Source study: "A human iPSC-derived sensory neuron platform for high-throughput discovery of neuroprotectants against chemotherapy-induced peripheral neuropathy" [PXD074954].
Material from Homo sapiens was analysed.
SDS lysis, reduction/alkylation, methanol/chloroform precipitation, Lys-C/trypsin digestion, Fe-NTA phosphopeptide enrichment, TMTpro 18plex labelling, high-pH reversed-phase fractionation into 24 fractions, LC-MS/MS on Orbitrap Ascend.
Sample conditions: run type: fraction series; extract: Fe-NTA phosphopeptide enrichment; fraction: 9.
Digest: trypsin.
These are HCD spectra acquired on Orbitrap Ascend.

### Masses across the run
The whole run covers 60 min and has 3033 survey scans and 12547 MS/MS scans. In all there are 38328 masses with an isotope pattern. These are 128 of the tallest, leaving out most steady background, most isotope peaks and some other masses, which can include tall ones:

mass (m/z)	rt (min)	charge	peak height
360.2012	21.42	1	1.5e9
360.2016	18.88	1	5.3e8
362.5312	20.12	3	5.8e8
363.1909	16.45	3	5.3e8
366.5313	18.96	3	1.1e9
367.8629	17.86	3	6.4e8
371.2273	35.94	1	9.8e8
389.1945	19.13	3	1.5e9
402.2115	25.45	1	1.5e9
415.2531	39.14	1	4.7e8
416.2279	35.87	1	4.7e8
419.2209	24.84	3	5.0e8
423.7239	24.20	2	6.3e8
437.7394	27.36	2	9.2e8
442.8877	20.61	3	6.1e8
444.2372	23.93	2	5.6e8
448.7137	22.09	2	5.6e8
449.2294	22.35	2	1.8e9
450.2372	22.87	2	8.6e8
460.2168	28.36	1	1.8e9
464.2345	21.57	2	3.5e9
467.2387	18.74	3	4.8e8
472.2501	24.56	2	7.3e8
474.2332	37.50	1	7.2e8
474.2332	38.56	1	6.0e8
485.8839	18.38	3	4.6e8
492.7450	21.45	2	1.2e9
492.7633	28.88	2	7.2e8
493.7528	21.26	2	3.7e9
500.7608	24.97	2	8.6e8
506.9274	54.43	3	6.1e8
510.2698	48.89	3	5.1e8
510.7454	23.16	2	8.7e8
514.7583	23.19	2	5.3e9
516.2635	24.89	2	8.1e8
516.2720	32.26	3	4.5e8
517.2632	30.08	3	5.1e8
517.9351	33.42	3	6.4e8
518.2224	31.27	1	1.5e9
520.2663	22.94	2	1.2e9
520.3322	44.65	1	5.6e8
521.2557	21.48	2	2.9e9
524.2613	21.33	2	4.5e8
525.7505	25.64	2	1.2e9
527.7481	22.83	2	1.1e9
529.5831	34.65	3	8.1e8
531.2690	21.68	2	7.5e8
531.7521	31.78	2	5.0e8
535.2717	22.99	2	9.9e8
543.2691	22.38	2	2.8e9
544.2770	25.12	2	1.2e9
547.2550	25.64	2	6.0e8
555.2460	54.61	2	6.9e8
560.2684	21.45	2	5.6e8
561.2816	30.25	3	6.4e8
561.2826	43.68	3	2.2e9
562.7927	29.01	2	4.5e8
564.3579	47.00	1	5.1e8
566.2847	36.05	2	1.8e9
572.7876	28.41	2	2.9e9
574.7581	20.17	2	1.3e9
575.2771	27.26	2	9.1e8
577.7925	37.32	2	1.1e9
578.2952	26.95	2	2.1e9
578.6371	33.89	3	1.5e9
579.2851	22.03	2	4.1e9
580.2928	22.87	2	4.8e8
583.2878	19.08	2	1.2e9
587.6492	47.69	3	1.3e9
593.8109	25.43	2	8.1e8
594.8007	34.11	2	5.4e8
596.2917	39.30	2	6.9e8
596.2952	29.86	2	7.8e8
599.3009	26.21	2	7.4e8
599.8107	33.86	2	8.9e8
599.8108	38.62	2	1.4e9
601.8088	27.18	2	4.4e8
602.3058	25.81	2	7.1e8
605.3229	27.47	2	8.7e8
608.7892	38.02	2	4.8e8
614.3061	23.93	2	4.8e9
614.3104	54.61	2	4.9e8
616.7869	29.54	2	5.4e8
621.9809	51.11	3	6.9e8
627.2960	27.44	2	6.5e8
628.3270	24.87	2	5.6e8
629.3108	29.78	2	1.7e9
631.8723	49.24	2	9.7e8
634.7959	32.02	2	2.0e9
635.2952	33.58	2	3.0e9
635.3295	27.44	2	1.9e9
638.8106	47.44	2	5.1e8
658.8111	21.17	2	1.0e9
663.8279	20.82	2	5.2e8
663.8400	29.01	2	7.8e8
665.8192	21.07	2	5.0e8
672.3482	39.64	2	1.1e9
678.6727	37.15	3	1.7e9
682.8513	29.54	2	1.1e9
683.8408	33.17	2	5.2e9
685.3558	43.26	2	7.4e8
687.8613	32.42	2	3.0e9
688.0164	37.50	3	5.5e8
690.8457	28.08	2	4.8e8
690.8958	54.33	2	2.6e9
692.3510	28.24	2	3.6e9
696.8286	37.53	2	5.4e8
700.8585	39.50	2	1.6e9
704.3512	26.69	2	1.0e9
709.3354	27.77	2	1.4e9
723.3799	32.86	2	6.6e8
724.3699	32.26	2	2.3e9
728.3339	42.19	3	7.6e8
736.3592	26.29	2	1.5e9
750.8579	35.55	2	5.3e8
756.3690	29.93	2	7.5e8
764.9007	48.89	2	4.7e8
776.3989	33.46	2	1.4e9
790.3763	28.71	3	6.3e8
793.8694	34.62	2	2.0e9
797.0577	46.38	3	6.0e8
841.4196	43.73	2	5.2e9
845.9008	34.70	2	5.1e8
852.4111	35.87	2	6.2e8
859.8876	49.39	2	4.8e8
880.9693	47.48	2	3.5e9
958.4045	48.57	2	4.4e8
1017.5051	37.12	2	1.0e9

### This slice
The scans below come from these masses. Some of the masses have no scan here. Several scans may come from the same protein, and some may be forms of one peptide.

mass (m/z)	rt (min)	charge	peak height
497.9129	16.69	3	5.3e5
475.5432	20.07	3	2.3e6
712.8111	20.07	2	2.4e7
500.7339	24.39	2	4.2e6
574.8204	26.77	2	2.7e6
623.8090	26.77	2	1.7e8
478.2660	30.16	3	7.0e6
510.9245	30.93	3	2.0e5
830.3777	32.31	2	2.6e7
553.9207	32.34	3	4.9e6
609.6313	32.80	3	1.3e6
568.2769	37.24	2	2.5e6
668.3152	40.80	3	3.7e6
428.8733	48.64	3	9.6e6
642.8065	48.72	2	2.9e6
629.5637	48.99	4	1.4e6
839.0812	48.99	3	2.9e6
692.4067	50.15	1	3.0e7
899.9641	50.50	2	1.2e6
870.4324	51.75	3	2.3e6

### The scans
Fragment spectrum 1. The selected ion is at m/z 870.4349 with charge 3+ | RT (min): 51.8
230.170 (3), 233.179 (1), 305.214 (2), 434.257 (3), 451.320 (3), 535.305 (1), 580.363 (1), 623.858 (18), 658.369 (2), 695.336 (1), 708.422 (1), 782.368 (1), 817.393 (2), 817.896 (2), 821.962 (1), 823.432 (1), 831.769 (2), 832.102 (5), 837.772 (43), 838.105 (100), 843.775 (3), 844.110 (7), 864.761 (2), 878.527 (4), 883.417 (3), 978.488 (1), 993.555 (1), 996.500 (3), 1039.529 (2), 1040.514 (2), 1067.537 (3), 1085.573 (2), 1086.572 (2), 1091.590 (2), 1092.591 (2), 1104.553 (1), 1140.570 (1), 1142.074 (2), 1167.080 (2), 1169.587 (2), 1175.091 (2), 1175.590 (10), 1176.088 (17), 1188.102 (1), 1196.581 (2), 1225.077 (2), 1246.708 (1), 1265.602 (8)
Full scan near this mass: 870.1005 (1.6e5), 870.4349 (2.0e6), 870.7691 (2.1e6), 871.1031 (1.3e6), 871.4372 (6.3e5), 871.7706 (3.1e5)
Identified fragments:
305.214: tag ion
434.257: b1
451.320: y1
535.305: b2
580.363: y2
623.858: y8(2+)
658.369: y9-H3PO4(2+)
695.336: b3
708.422: y3
782.368: b4
817.393: b12-H3PO4(2+)
817.896: b12-H3PO4(2+) iso1
837.772: precursor-H3PO4(3+)
838.105: precursor-H3PO4(3+) iso1
864.761: precursor-NH3(3+)
878.527: y5
883.417: b5
978.488: b6-H2O
993.555: y6
996.500: b6
1039.529: y16-H3PO4(2+)
1067.537: b7
1196.581: b8
1246.708: y8
1265.602: b9-H3PO4
Top hit: [TMTpro]-ETC[Carbamidomethyl]STLAES[Phospho]PRN[Deamidated]GLQEK[TMTpro] (good)

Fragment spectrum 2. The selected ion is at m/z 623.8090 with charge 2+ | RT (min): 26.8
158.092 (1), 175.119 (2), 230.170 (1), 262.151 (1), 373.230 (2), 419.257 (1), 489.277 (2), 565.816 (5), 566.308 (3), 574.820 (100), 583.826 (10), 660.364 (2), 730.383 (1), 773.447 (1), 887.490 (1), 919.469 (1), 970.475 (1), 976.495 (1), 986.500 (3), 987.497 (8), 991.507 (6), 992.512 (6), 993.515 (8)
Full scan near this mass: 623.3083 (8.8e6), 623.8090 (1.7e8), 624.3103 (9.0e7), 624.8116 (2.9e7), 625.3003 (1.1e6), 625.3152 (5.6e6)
Identified fragments:
158.092: y1-NH3
175.119: y1
262.151: y2
419.257: b1
489.277: y4
574.820: precursor-H3PO4(2+)
660.364: b4-H3PO4
730.383: y7-H3PO4
773.447: b5-H3PO4
887.490: b6-H3PO4
Top hit: [TMTpro]-NTAS[Phospho]LNSR (tentative) / [TMTpro]-NT[Phospho]ASLNSR (speculative)
Positional isomers that this scan does not fully resolve.

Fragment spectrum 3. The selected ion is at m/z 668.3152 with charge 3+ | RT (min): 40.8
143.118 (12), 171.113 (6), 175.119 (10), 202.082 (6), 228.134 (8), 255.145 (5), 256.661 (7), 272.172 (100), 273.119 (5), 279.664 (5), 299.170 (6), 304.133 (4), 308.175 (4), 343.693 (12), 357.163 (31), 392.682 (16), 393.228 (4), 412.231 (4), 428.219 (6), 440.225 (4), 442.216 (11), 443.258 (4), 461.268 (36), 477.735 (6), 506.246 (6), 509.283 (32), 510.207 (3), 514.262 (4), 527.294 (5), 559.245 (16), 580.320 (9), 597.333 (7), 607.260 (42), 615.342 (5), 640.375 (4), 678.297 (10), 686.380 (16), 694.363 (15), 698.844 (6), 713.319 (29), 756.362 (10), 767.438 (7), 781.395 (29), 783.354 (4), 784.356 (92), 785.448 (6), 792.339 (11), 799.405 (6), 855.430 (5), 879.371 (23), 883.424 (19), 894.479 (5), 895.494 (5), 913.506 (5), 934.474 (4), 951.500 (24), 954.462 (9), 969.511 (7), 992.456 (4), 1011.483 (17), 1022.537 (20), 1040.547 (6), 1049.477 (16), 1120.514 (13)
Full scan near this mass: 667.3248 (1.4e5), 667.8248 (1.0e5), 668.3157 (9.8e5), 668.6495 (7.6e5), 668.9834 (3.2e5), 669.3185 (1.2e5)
Identified fragments:
143.118: AV-CO internal
171.113: AV internal
175.119: y1
202.082: SN internal
228.134: GAV internal
255.145: y2-NH3
272.172: y2
273.119: SNA internal
299.170: GAVA internal
304.133: y5(2+)
412.231: y4-H3PO4
461.268: b2-H3PO4
509.283: y5-H3PO4
510.207: y4
559.245: b2
580.320: y6-H3PO4
607.260: y5
615.342: b4-H3PO4
678.297: y6
686.380: b5-H3PO4
694.363: y7-H3PO4
713.319: b4
756.362: a5
781.395: y8-H3PO4
784.356: b5
785.448: b6-H3PO4
792.339: y7
855.430: a6
879.371: y8
883.424: b6
894.479: y9-H3PO4
913.506: b8-H3PO4
951.500: y10-H3PO4
954.462: b7
992.456: y9
1011.483: b8
1022.537: y11-H3PO4
1049.477: y10
1120.514: y11
Top hit: [TMTpro]-SS[Phospho]PGAVAGLSNAPGT[Phospho]PR (fair) / [TMTpro]-S[Phospho]SPGAVAGLSNAPGT[Phospho]PR (speculative)
Positional isomers that this scan does not fully resolve.

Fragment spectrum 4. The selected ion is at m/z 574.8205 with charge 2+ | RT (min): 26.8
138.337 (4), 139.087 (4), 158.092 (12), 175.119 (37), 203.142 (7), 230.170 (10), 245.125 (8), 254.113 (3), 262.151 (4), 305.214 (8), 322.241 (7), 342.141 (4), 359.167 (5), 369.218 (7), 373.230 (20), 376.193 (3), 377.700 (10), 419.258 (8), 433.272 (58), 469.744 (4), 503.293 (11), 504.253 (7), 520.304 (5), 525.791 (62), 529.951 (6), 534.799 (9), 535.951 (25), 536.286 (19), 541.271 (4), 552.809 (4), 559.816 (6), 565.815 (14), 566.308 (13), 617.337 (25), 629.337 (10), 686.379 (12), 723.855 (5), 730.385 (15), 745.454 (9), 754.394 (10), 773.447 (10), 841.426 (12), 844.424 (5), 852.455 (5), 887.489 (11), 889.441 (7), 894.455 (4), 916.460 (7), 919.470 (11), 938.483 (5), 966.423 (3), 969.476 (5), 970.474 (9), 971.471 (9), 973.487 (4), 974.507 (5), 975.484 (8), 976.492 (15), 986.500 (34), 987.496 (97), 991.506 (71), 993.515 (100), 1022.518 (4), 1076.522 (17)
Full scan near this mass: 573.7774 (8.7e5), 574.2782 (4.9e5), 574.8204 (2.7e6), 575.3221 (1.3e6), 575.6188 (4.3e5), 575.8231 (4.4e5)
Identified fragments:
158.092: y1-NH3
175.119: y1
245.125: y2-NH3
262.151: y2
305.214: tag ion
359.167: y3-NH3
376.193: y3
419.258: b1
520.304: b2
541.271: y5-NH3
565.815: precursor-H2O(2+)
566.308: precursor-NH3(2+)
629.337: y6
730.385: y7
745.454: a5
773.447: b5
887.489: b6
Top hit: [TMTpro]-NTAS[Dehydrated]LNSR (good)

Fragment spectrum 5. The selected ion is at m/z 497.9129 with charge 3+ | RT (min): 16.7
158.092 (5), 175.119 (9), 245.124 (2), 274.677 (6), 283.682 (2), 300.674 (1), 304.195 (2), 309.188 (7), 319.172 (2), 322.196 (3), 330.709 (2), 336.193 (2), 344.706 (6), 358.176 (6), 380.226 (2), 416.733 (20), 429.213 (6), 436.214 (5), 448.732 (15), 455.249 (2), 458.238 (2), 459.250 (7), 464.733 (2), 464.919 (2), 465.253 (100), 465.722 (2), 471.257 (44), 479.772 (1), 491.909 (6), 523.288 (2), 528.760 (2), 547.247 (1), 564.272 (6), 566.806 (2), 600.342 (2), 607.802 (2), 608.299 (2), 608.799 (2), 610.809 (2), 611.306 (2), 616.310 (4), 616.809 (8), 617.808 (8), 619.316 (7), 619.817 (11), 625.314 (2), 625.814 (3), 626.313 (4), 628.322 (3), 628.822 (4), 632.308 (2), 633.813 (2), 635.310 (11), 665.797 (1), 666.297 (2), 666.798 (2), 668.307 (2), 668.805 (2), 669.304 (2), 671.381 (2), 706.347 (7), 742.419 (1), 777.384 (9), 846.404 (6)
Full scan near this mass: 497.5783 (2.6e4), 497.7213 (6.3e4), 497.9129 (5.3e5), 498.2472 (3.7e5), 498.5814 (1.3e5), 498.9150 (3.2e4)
Identified fragments:
158.092: y1-NH3
175.119: y1
245.124: y2-NH3
274.677: b2(2+)
309.188: b3-H3PO4(2+)
344.706: b4-H3PO4(2+)
358.176: b3(2+)
380.226: b5-H3PO4(2+)
429.213: b5(2+)
436.214: y4
464.733: b6(2+)
465.253: precursor-H3PO4(3+)
479.772: b7-H3PO4(2+)
491.909: precursor-H2O(3+)
523.288: b8-H3PO4(2+)
528.760: b7(2+)
547.247: y5-NH3
564.272: y5
566.806: b9-H3PO4(2+)
635.310: y6
706.347: y7
777.384: y8
846.404: y9-H3PO4
Top hit: [TMTpro]-SRS[Phospho]AAAQSSSR (good) / [TMTpro]-S[Phospho]RSAAAQSSSR (speculative)
Positional isomers that this scan does not fully resolve.

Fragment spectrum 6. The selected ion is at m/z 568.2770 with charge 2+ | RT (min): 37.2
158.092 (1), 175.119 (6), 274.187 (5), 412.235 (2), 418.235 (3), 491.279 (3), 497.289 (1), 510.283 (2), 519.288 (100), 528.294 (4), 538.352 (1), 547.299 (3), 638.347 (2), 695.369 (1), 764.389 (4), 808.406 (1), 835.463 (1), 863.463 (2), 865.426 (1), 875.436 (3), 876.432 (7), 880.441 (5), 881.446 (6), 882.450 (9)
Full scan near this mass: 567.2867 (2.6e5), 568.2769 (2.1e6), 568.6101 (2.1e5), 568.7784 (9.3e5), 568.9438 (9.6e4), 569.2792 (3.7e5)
Identified fragments:
158.092: y1-NH3
175.119: y1
274.187: y2
491.279: b2
519.288: precursor-H3PO4(2+)
547.299: y5-H3PO4
638.347: b3
695.369: b4
764.389: b5-H3PO4
863.463: b6-H3PO4
Top hit: [TMTpro]-GEFGS[Phospho]VR (firm)

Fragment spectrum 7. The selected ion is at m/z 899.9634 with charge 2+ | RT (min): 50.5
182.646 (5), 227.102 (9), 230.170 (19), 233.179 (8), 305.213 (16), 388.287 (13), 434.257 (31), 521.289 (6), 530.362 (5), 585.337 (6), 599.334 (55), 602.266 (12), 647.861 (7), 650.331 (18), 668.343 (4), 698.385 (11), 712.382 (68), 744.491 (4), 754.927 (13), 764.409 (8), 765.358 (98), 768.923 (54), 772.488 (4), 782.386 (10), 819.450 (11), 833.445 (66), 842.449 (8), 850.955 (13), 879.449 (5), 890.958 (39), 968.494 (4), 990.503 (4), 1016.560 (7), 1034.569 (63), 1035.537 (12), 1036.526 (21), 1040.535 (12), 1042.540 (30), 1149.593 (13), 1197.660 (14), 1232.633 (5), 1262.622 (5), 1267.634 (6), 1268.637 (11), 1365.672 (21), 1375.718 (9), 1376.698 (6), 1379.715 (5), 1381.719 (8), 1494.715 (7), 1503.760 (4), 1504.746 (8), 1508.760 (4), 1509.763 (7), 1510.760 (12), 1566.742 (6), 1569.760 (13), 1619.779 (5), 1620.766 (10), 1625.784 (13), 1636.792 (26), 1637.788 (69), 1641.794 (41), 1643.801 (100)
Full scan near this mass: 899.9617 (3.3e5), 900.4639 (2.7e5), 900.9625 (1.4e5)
Identified fragments:
227.102: PE internal
305.213: tag ion
434.257: b1
521.289: b2
530.362: K[TMTpro]P internal
599.334: b5(2+)
602.266: y5
647.861: b6(2+)
650.331: b3
712.382: b7(2+)
764.409: SEDK[TMTpro] internal
765.358: b4
768.923: b8(2+)
772.488: K[TMTpro]PEI internal
833.445: b9(2+)
890.958: precursor-H2O(2+)
1016.560: y6-H2O
1034.569: y6
1149.593: y7
1197.660: b5
1365.672: y9
Top hit: [TMTpro]-ESEDK[TMTpro]PEIED (firm)

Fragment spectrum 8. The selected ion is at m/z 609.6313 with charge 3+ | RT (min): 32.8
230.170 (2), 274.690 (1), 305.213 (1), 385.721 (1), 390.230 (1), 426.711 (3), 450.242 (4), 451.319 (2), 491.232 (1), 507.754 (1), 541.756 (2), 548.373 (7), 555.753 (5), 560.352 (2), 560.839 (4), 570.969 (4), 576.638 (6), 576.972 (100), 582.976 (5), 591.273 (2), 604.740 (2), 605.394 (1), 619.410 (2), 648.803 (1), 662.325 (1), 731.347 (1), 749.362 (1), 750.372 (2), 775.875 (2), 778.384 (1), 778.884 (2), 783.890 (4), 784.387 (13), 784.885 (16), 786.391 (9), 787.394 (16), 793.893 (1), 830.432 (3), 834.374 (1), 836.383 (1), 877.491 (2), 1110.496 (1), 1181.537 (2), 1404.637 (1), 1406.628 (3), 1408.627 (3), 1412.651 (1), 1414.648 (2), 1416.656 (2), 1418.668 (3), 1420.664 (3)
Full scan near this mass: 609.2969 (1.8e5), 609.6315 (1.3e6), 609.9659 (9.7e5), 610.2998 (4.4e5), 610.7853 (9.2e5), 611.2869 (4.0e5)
Identified fragments: no assignments
Top hit: unidentified

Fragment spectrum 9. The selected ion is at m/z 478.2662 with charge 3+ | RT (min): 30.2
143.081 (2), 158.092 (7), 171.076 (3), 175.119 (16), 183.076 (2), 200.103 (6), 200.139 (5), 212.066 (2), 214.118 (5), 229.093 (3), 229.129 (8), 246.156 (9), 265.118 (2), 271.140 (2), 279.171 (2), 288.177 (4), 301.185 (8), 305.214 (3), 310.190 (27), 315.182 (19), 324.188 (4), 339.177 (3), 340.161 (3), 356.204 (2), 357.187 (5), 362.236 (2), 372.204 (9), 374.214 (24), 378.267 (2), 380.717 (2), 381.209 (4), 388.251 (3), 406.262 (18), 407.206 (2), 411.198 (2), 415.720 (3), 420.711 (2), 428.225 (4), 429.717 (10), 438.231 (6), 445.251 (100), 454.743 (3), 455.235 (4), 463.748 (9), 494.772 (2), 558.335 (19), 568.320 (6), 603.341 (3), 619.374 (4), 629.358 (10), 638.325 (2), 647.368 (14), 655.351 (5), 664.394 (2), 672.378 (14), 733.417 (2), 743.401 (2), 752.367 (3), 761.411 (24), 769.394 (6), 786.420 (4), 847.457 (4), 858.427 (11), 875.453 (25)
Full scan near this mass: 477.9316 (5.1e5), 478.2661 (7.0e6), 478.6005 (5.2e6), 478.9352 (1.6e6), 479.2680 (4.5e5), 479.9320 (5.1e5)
Identified fragments:
143.081: S[Dehydrated]T-CO internal
158.092: y1-NH3
171.076: S[Dehydrated]T internal
175.119: y1
200.103: AQ internal
229.093: NN internal
229.129: y2-NH3
246.156: y2
271.140: AQA internal
305.214: tag ion
356.204: y3-H2O
357.187: y3-NH3
374.214: y3
378.267: a1
406.262: b1
428.225: y4-NH3
445.251: y4
558.335: y5
619.374: a4
629.358: b4-H2O
647.368: b4
655.351: y6-NH3
672.378: y6
733.417: a5
743.401: b5-H2O
761.411: b5
769.394: y7-NH3
786.420: y7
847.457: a6
858.427: b6-NH3
875.453: b6
Top hit: [TMTpro]-TAS[Dehydrated]TNNIAQAR (tentative) / [TMTpro]-TAST[Dehydrated]NNIAQAR (speculative)
Positional isomers that this scan does not fully resolve.

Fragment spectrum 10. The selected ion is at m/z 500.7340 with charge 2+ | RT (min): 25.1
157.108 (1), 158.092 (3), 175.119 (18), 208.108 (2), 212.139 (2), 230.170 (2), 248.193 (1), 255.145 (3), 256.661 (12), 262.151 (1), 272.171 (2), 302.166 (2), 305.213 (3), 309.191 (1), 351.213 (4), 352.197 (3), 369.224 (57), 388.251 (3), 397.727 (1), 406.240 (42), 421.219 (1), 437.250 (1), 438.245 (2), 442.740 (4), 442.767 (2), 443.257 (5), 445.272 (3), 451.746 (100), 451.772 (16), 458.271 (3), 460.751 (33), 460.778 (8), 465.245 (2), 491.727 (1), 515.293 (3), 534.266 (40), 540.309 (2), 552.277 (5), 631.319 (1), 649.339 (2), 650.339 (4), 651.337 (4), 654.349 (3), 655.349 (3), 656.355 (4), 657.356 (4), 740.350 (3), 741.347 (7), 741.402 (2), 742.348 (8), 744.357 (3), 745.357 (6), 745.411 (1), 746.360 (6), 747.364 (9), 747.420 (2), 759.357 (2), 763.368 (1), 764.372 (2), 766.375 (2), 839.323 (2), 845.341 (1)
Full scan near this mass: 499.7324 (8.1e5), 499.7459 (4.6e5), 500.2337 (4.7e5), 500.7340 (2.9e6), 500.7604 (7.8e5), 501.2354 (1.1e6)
Identified fragments: no assignments
Top hit: unidentified

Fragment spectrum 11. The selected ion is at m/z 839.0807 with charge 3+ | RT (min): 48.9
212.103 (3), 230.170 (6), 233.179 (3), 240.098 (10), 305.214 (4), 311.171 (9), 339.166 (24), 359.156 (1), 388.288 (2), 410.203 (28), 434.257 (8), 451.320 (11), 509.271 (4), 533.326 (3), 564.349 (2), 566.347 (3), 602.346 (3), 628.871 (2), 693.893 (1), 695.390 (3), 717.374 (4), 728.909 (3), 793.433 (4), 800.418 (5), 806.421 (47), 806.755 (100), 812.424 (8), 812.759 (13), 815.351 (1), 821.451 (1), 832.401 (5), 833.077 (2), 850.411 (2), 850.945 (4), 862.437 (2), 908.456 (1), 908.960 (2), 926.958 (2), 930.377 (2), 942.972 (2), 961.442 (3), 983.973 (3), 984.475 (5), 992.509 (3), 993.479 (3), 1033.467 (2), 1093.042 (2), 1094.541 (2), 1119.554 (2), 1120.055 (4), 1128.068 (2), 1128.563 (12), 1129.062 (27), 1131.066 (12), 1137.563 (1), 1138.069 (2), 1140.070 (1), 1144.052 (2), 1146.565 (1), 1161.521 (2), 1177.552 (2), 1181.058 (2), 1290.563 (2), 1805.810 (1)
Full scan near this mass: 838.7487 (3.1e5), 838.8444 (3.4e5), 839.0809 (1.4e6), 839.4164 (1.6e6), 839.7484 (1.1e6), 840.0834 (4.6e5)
Identified fragments:
305.214: tag ion
434.257: b1
451.320: y1
533.326: b2
564.349: y4(2+)
566.347: y2
602.346: b3-H3PO4
628.871: y5(2+)
695.390: y3
717.374: b4-H3PO4
728.909: y7(2+)
793.433: y8(2+)
806.421: precursor-H3PO4(3+)
806.755: precursor-H3PO4(3+) iso1
815.351: b4
832.401: b5-H3PO4
833.077: precursor-H2O(3+)
850.945: y9(2+)
908.456: y10(2+)
908.960: y10(2+) iso1
930.377: b5
942.972: y11-H3PO4(2+)
961.442: b6-H3PO4
983.973: b12-H3PO4(2+)
984.475: b12-H3PO4(2+) iso1
992.509: y12-H3PO4(2+)
1161.521: b8-H3PO4
1290.563: b9-H3PO4
Top hit: [TMTpro]-EVS[Phospho]DDEAEEK[TMTpro]EDK[TMTpro] (firm)

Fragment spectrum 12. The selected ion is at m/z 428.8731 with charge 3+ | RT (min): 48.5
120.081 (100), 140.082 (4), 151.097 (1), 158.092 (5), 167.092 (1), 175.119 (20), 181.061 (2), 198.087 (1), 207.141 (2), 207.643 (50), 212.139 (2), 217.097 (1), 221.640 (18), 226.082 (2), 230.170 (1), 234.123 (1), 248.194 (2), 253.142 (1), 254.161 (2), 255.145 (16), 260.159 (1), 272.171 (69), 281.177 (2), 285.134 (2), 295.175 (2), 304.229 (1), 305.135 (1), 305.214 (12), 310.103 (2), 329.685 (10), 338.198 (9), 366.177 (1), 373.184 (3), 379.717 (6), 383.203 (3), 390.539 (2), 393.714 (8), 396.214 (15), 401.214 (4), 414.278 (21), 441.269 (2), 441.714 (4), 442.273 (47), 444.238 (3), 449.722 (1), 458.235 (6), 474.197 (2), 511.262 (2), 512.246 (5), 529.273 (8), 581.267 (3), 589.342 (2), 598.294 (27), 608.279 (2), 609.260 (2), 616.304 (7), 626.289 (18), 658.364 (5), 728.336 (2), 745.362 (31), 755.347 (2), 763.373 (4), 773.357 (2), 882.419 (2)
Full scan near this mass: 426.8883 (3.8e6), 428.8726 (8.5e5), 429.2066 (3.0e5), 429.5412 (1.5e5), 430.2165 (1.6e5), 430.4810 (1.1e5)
Identified fragments:
120.081: F immonium
158.092: y1-NH3
175.119: y1
221.640: b1(2+)
254.161: y2-H2O
255.145: y2-NH3
272.171: y2
295.175: b2(2+)
305.214: tag ion
329.685: b3-H3PO4(2+)
373.184: y6-H3PO4(2+)
383.203: y3-H2O
393.714: b4-H3PO4(2+)
396.214: precursor-H3PO4(3+)
401.214: y3
414.278: a1
442.273: b1
458.235: b5-H3PO4(2+)
511.262: y4-H2O
512.246: y4-NH3
529.273: y4
589.342: b2
598.294: y5-H3PO4
658.364: b3-H3PO4
745.362: y6-H3PO4
Top hit: [TMTpro]-HFS[Phospho]QEPR (firm)

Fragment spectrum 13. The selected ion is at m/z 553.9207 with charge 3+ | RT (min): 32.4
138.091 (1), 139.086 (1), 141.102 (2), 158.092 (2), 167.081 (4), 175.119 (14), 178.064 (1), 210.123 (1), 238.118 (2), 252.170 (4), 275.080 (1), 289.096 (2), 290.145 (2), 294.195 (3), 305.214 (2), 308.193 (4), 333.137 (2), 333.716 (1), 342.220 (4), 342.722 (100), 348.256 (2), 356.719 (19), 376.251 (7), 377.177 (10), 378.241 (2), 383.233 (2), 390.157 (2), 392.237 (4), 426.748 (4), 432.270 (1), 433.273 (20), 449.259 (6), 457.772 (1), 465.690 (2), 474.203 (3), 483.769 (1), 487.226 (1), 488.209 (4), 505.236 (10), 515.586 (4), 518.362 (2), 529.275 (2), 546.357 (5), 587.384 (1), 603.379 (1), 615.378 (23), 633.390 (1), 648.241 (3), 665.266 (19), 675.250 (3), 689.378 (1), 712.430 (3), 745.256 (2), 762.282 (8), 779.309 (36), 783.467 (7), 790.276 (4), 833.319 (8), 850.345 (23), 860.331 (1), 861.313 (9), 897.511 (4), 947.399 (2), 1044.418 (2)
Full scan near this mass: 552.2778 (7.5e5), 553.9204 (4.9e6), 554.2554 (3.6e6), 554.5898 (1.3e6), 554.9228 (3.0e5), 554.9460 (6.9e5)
Identified fragments:
158.092: y1-NH3
175.119: y1
275.080: NC[Carbamidomethyl] internal
289.096: C[Carbamidomethyl]Q internal
290.145: y2
305.214: tag ion
333.137: y5(2+)
348.256: a1
376.251: b1
377.177: y3
390.157: y6(2+)
433.273: b2
465.690: y8-NH3(2+)
474.203: y8(2+)
487.226: y4-H2O
488.209: y4-NH3
505.236: y4
518.362: a3
546.357: b3
615.378: b4-H3PO4
648.241: y5-NH3
665.266: y5
712.430: b5-H3PO4
762.282: y6-NH3
779.309: y6
783.467: b6-H3PO4
833.319: y7-NH3
850.345: y7
897.511: b7-H3PO4
947.399: y8
Top hit: [TMTpro]-AGLS[Phospho]PANC[Carbamidomethyl]QSDR (firm)

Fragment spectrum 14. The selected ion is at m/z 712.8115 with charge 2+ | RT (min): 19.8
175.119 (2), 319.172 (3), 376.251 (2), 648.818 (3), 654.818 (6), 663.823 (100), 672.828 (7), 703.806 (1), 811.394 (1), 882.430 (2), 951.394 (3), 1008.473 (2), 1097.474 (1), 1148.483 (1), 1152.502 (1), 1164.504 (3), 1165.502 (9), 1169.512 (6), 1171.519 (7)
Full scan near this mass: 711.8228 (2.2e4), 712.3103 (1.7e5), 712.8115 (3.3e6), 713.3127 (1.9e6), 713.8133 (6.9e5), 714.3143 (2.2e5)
Identified fragments:
175.119: y1
319.172: y3
376.251: b1
663.823: precursor-H3PO4(2+)
703.806: precursor-H2O(2+)
811.394: b5
882.430: b6
951.394: y10-H3PO4
1008.473: b8-H3PO4
Top hit: [TMTpro]-ASC[Carbamidomethyl]STAGS[Phospho]GSR (good)

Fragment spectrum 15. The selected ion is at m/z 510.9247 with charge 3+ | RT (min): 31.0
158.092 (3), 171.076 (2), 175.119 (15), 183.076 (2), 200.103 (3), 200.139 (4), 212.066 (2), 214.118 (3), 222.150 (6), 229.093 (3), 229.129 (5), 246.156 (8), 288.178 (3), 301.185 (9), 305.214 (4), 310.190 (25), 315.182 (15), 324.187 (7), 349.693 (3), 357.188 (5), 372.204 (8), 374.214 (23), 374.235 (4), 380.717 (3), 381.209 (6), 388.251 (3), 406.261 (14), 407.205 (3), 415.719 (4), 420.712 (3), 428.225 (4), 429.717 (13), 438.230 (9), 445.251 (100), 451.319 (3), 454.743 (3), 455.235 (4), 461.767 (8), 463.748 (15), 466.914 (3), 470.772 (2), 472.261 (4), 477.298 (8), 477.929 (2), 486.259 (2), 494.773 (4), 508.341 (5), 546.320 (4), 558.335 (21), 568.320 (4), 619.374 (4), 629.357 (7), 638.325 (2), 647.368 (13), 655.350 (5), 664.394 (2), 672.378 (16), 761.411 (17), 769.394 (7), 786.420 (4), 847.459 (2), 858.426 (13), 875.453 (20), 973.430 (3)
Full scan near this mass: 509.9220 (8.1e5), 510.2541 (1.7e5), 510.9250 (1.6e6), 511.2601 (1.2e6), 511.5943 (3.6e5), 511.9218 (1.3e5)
Identified fragments:
158.092: y1-NH3
175.119: y1
200.103: AQ internal
229.093: NN internal
229.129: y2-NH3
246.156: y2
305.214: tag ion
357.188: y3-NH3
374.214: y3
406.261: b1
428.225: y4-NH3
445.251: y4
477.298: b2
546.320: b3-H3PO4
558.335: y5
647.368: b4-H3PO4
655.350: y6-NH3
672.378: y6
761.411: b5-H3PO4
769.394: y7-NH3
786.420: y7
875.453: b6-H3PO4
973.430: b6
Top hit: [TMTpro]-TAS[Phospho]TNNIAQAR (good) / [TMTpro]-TAST[Phospho]NNIAQAR (speculative)
Positional isomers that this scan does not fully resolve.

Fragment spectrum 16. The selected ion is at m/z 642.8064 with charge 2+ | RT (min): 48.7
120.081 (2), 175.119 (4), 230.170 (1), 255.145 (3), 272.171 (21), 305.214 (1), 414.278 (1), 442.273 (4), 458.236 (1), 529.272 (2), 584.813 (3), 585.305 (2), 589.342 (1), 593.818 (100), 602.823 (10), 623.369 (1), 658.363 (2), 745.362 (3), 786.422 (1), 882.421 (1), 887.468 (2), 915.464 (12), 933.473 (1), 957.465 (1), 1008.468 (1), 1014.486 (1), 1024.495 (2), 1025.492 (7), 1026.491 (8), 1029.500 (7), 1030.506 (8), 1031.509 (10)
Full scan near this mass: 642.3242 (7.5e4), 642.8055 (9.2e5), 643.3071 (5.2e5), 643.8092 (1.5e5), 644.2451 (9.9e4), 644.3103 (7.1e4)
The same neutral mass as scan 12, in a different charge state and at about the same time. The peaks in common include scan 12's b1, b2, y1, y2 and y4.
Identified fragments:
120.081: F immonium
175.119: y1
255.145: y2-NH3
272.171: y2
305.214: tag ion
414.278: a1
442.273: b1
458.236: b5-H3PO4(2+)
529.272: y4
589.342: b2
593.818: precursor-H3PO4(2+)
658.363: b3-H3PO4
745.362: y6-H3PO4
786.422: b4-H3PO4
915.464: b5-H3PO4
Top hit: [TMTpro]-HFS[Phospho]QEPR (firm)

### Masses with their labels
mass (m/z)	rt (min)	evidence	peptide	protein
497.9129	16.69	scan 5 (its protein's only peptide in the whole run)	[TMTpro]-SRS[Phospho]AAAQSSSR (site uncertain)	ZBBX (rests on one peptide)
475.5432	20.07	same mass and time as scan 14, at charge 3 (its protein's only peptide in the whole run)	[TMTpro]-ASC[Carbamidomethyl]STAGS[Phospho]GSR	MARK4 (rests on one peptide)
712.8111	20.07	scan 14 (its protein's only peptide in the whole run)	[TMTpro]-ASC[Carbamidomethyl]STAGS[Phospho]GSR	MARK4 (rests on one peptide)
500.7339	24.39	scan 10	not assigned	-
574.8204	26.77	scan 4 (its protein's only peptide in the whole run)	[TMTpro]-NTAS[Dehydrated]LNSR	KRIT1 (rests on one peptide)
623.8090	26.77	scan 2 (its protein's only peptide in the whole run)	[TMTpro]-NTAS[Phospho]LNSR (site uncertain)	KRIT1 (rests on one peptide)
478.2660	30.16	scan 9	[TMTpro]-TAS[Dehydrated]TNNIAQAR (site uncertain)	GNG12
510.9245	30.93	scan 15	[TMTpro]-TAS[Phospho]TNNIAQAR (site uncertain)	GNG12
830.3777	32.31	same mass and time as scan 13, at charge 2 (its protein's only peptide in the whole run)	[TMTpro]-AGLS[Phospho]PANC[Carbamidomethyl]QSDR	BMS1 (rests on one peptide)
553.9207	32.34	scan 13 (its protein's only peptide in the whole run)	[TMTpro]-AGLS[Phospho]PANC[Carbamidomethyl]QSDR	BMS1 (rests on one peptide)
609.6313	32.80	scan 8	not assigned	-
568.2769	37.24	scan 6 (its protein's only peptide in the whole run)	[TMTpro]-GEFGS[Phospho]VR	TYRO3 (rests on one peptide)
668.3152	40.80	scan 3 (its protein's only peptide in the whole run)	[TMTpro]-SS[Phospho]PGAVAGLSNAPGT[Phospho]PR (site uncertain)	SSBP4 (rests on one peptide)
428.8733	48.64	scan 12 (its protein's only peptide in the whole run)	[TMTpro]-HFS[Phospho]QEPR	PLEKHM1 (rests on one peptide)
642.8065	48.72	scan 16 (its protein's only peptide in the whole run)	[TMTpro]-HFS[Phospho]QEPR	PLEKHM1 (rests on one peptide)
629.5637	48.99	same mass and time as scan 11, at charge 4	[TMTpro]-EVS[Phospho]DDEAEEK[TMTpro]EDK[TMTpro]	HSP90AA1
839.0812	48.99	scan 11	[TMTpro]-EVS[Phospho]DDEAEEK[TMTpro]EDK[TMTpro]	HSP90AA1
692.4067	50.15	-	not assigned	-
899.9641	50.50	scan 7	[TMTpro]-ESEDK[TMTpro]PEIED	HSP90AA1
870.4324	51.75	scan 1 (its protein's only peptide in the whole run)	[TMTpro]-ETC[Carbamidomethyl]STLAES[Phospho]PRN[Deamidated]GLQEK[TMTpro]	EDC4 (rests on one peptide)

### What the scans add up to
- Scans 7 and 11: 2 peptides of Heat shock protein HSP 90-alpha (HSP90AA1, P07900). These scans cover residues 229-241 and 251-260 of its 732 residues.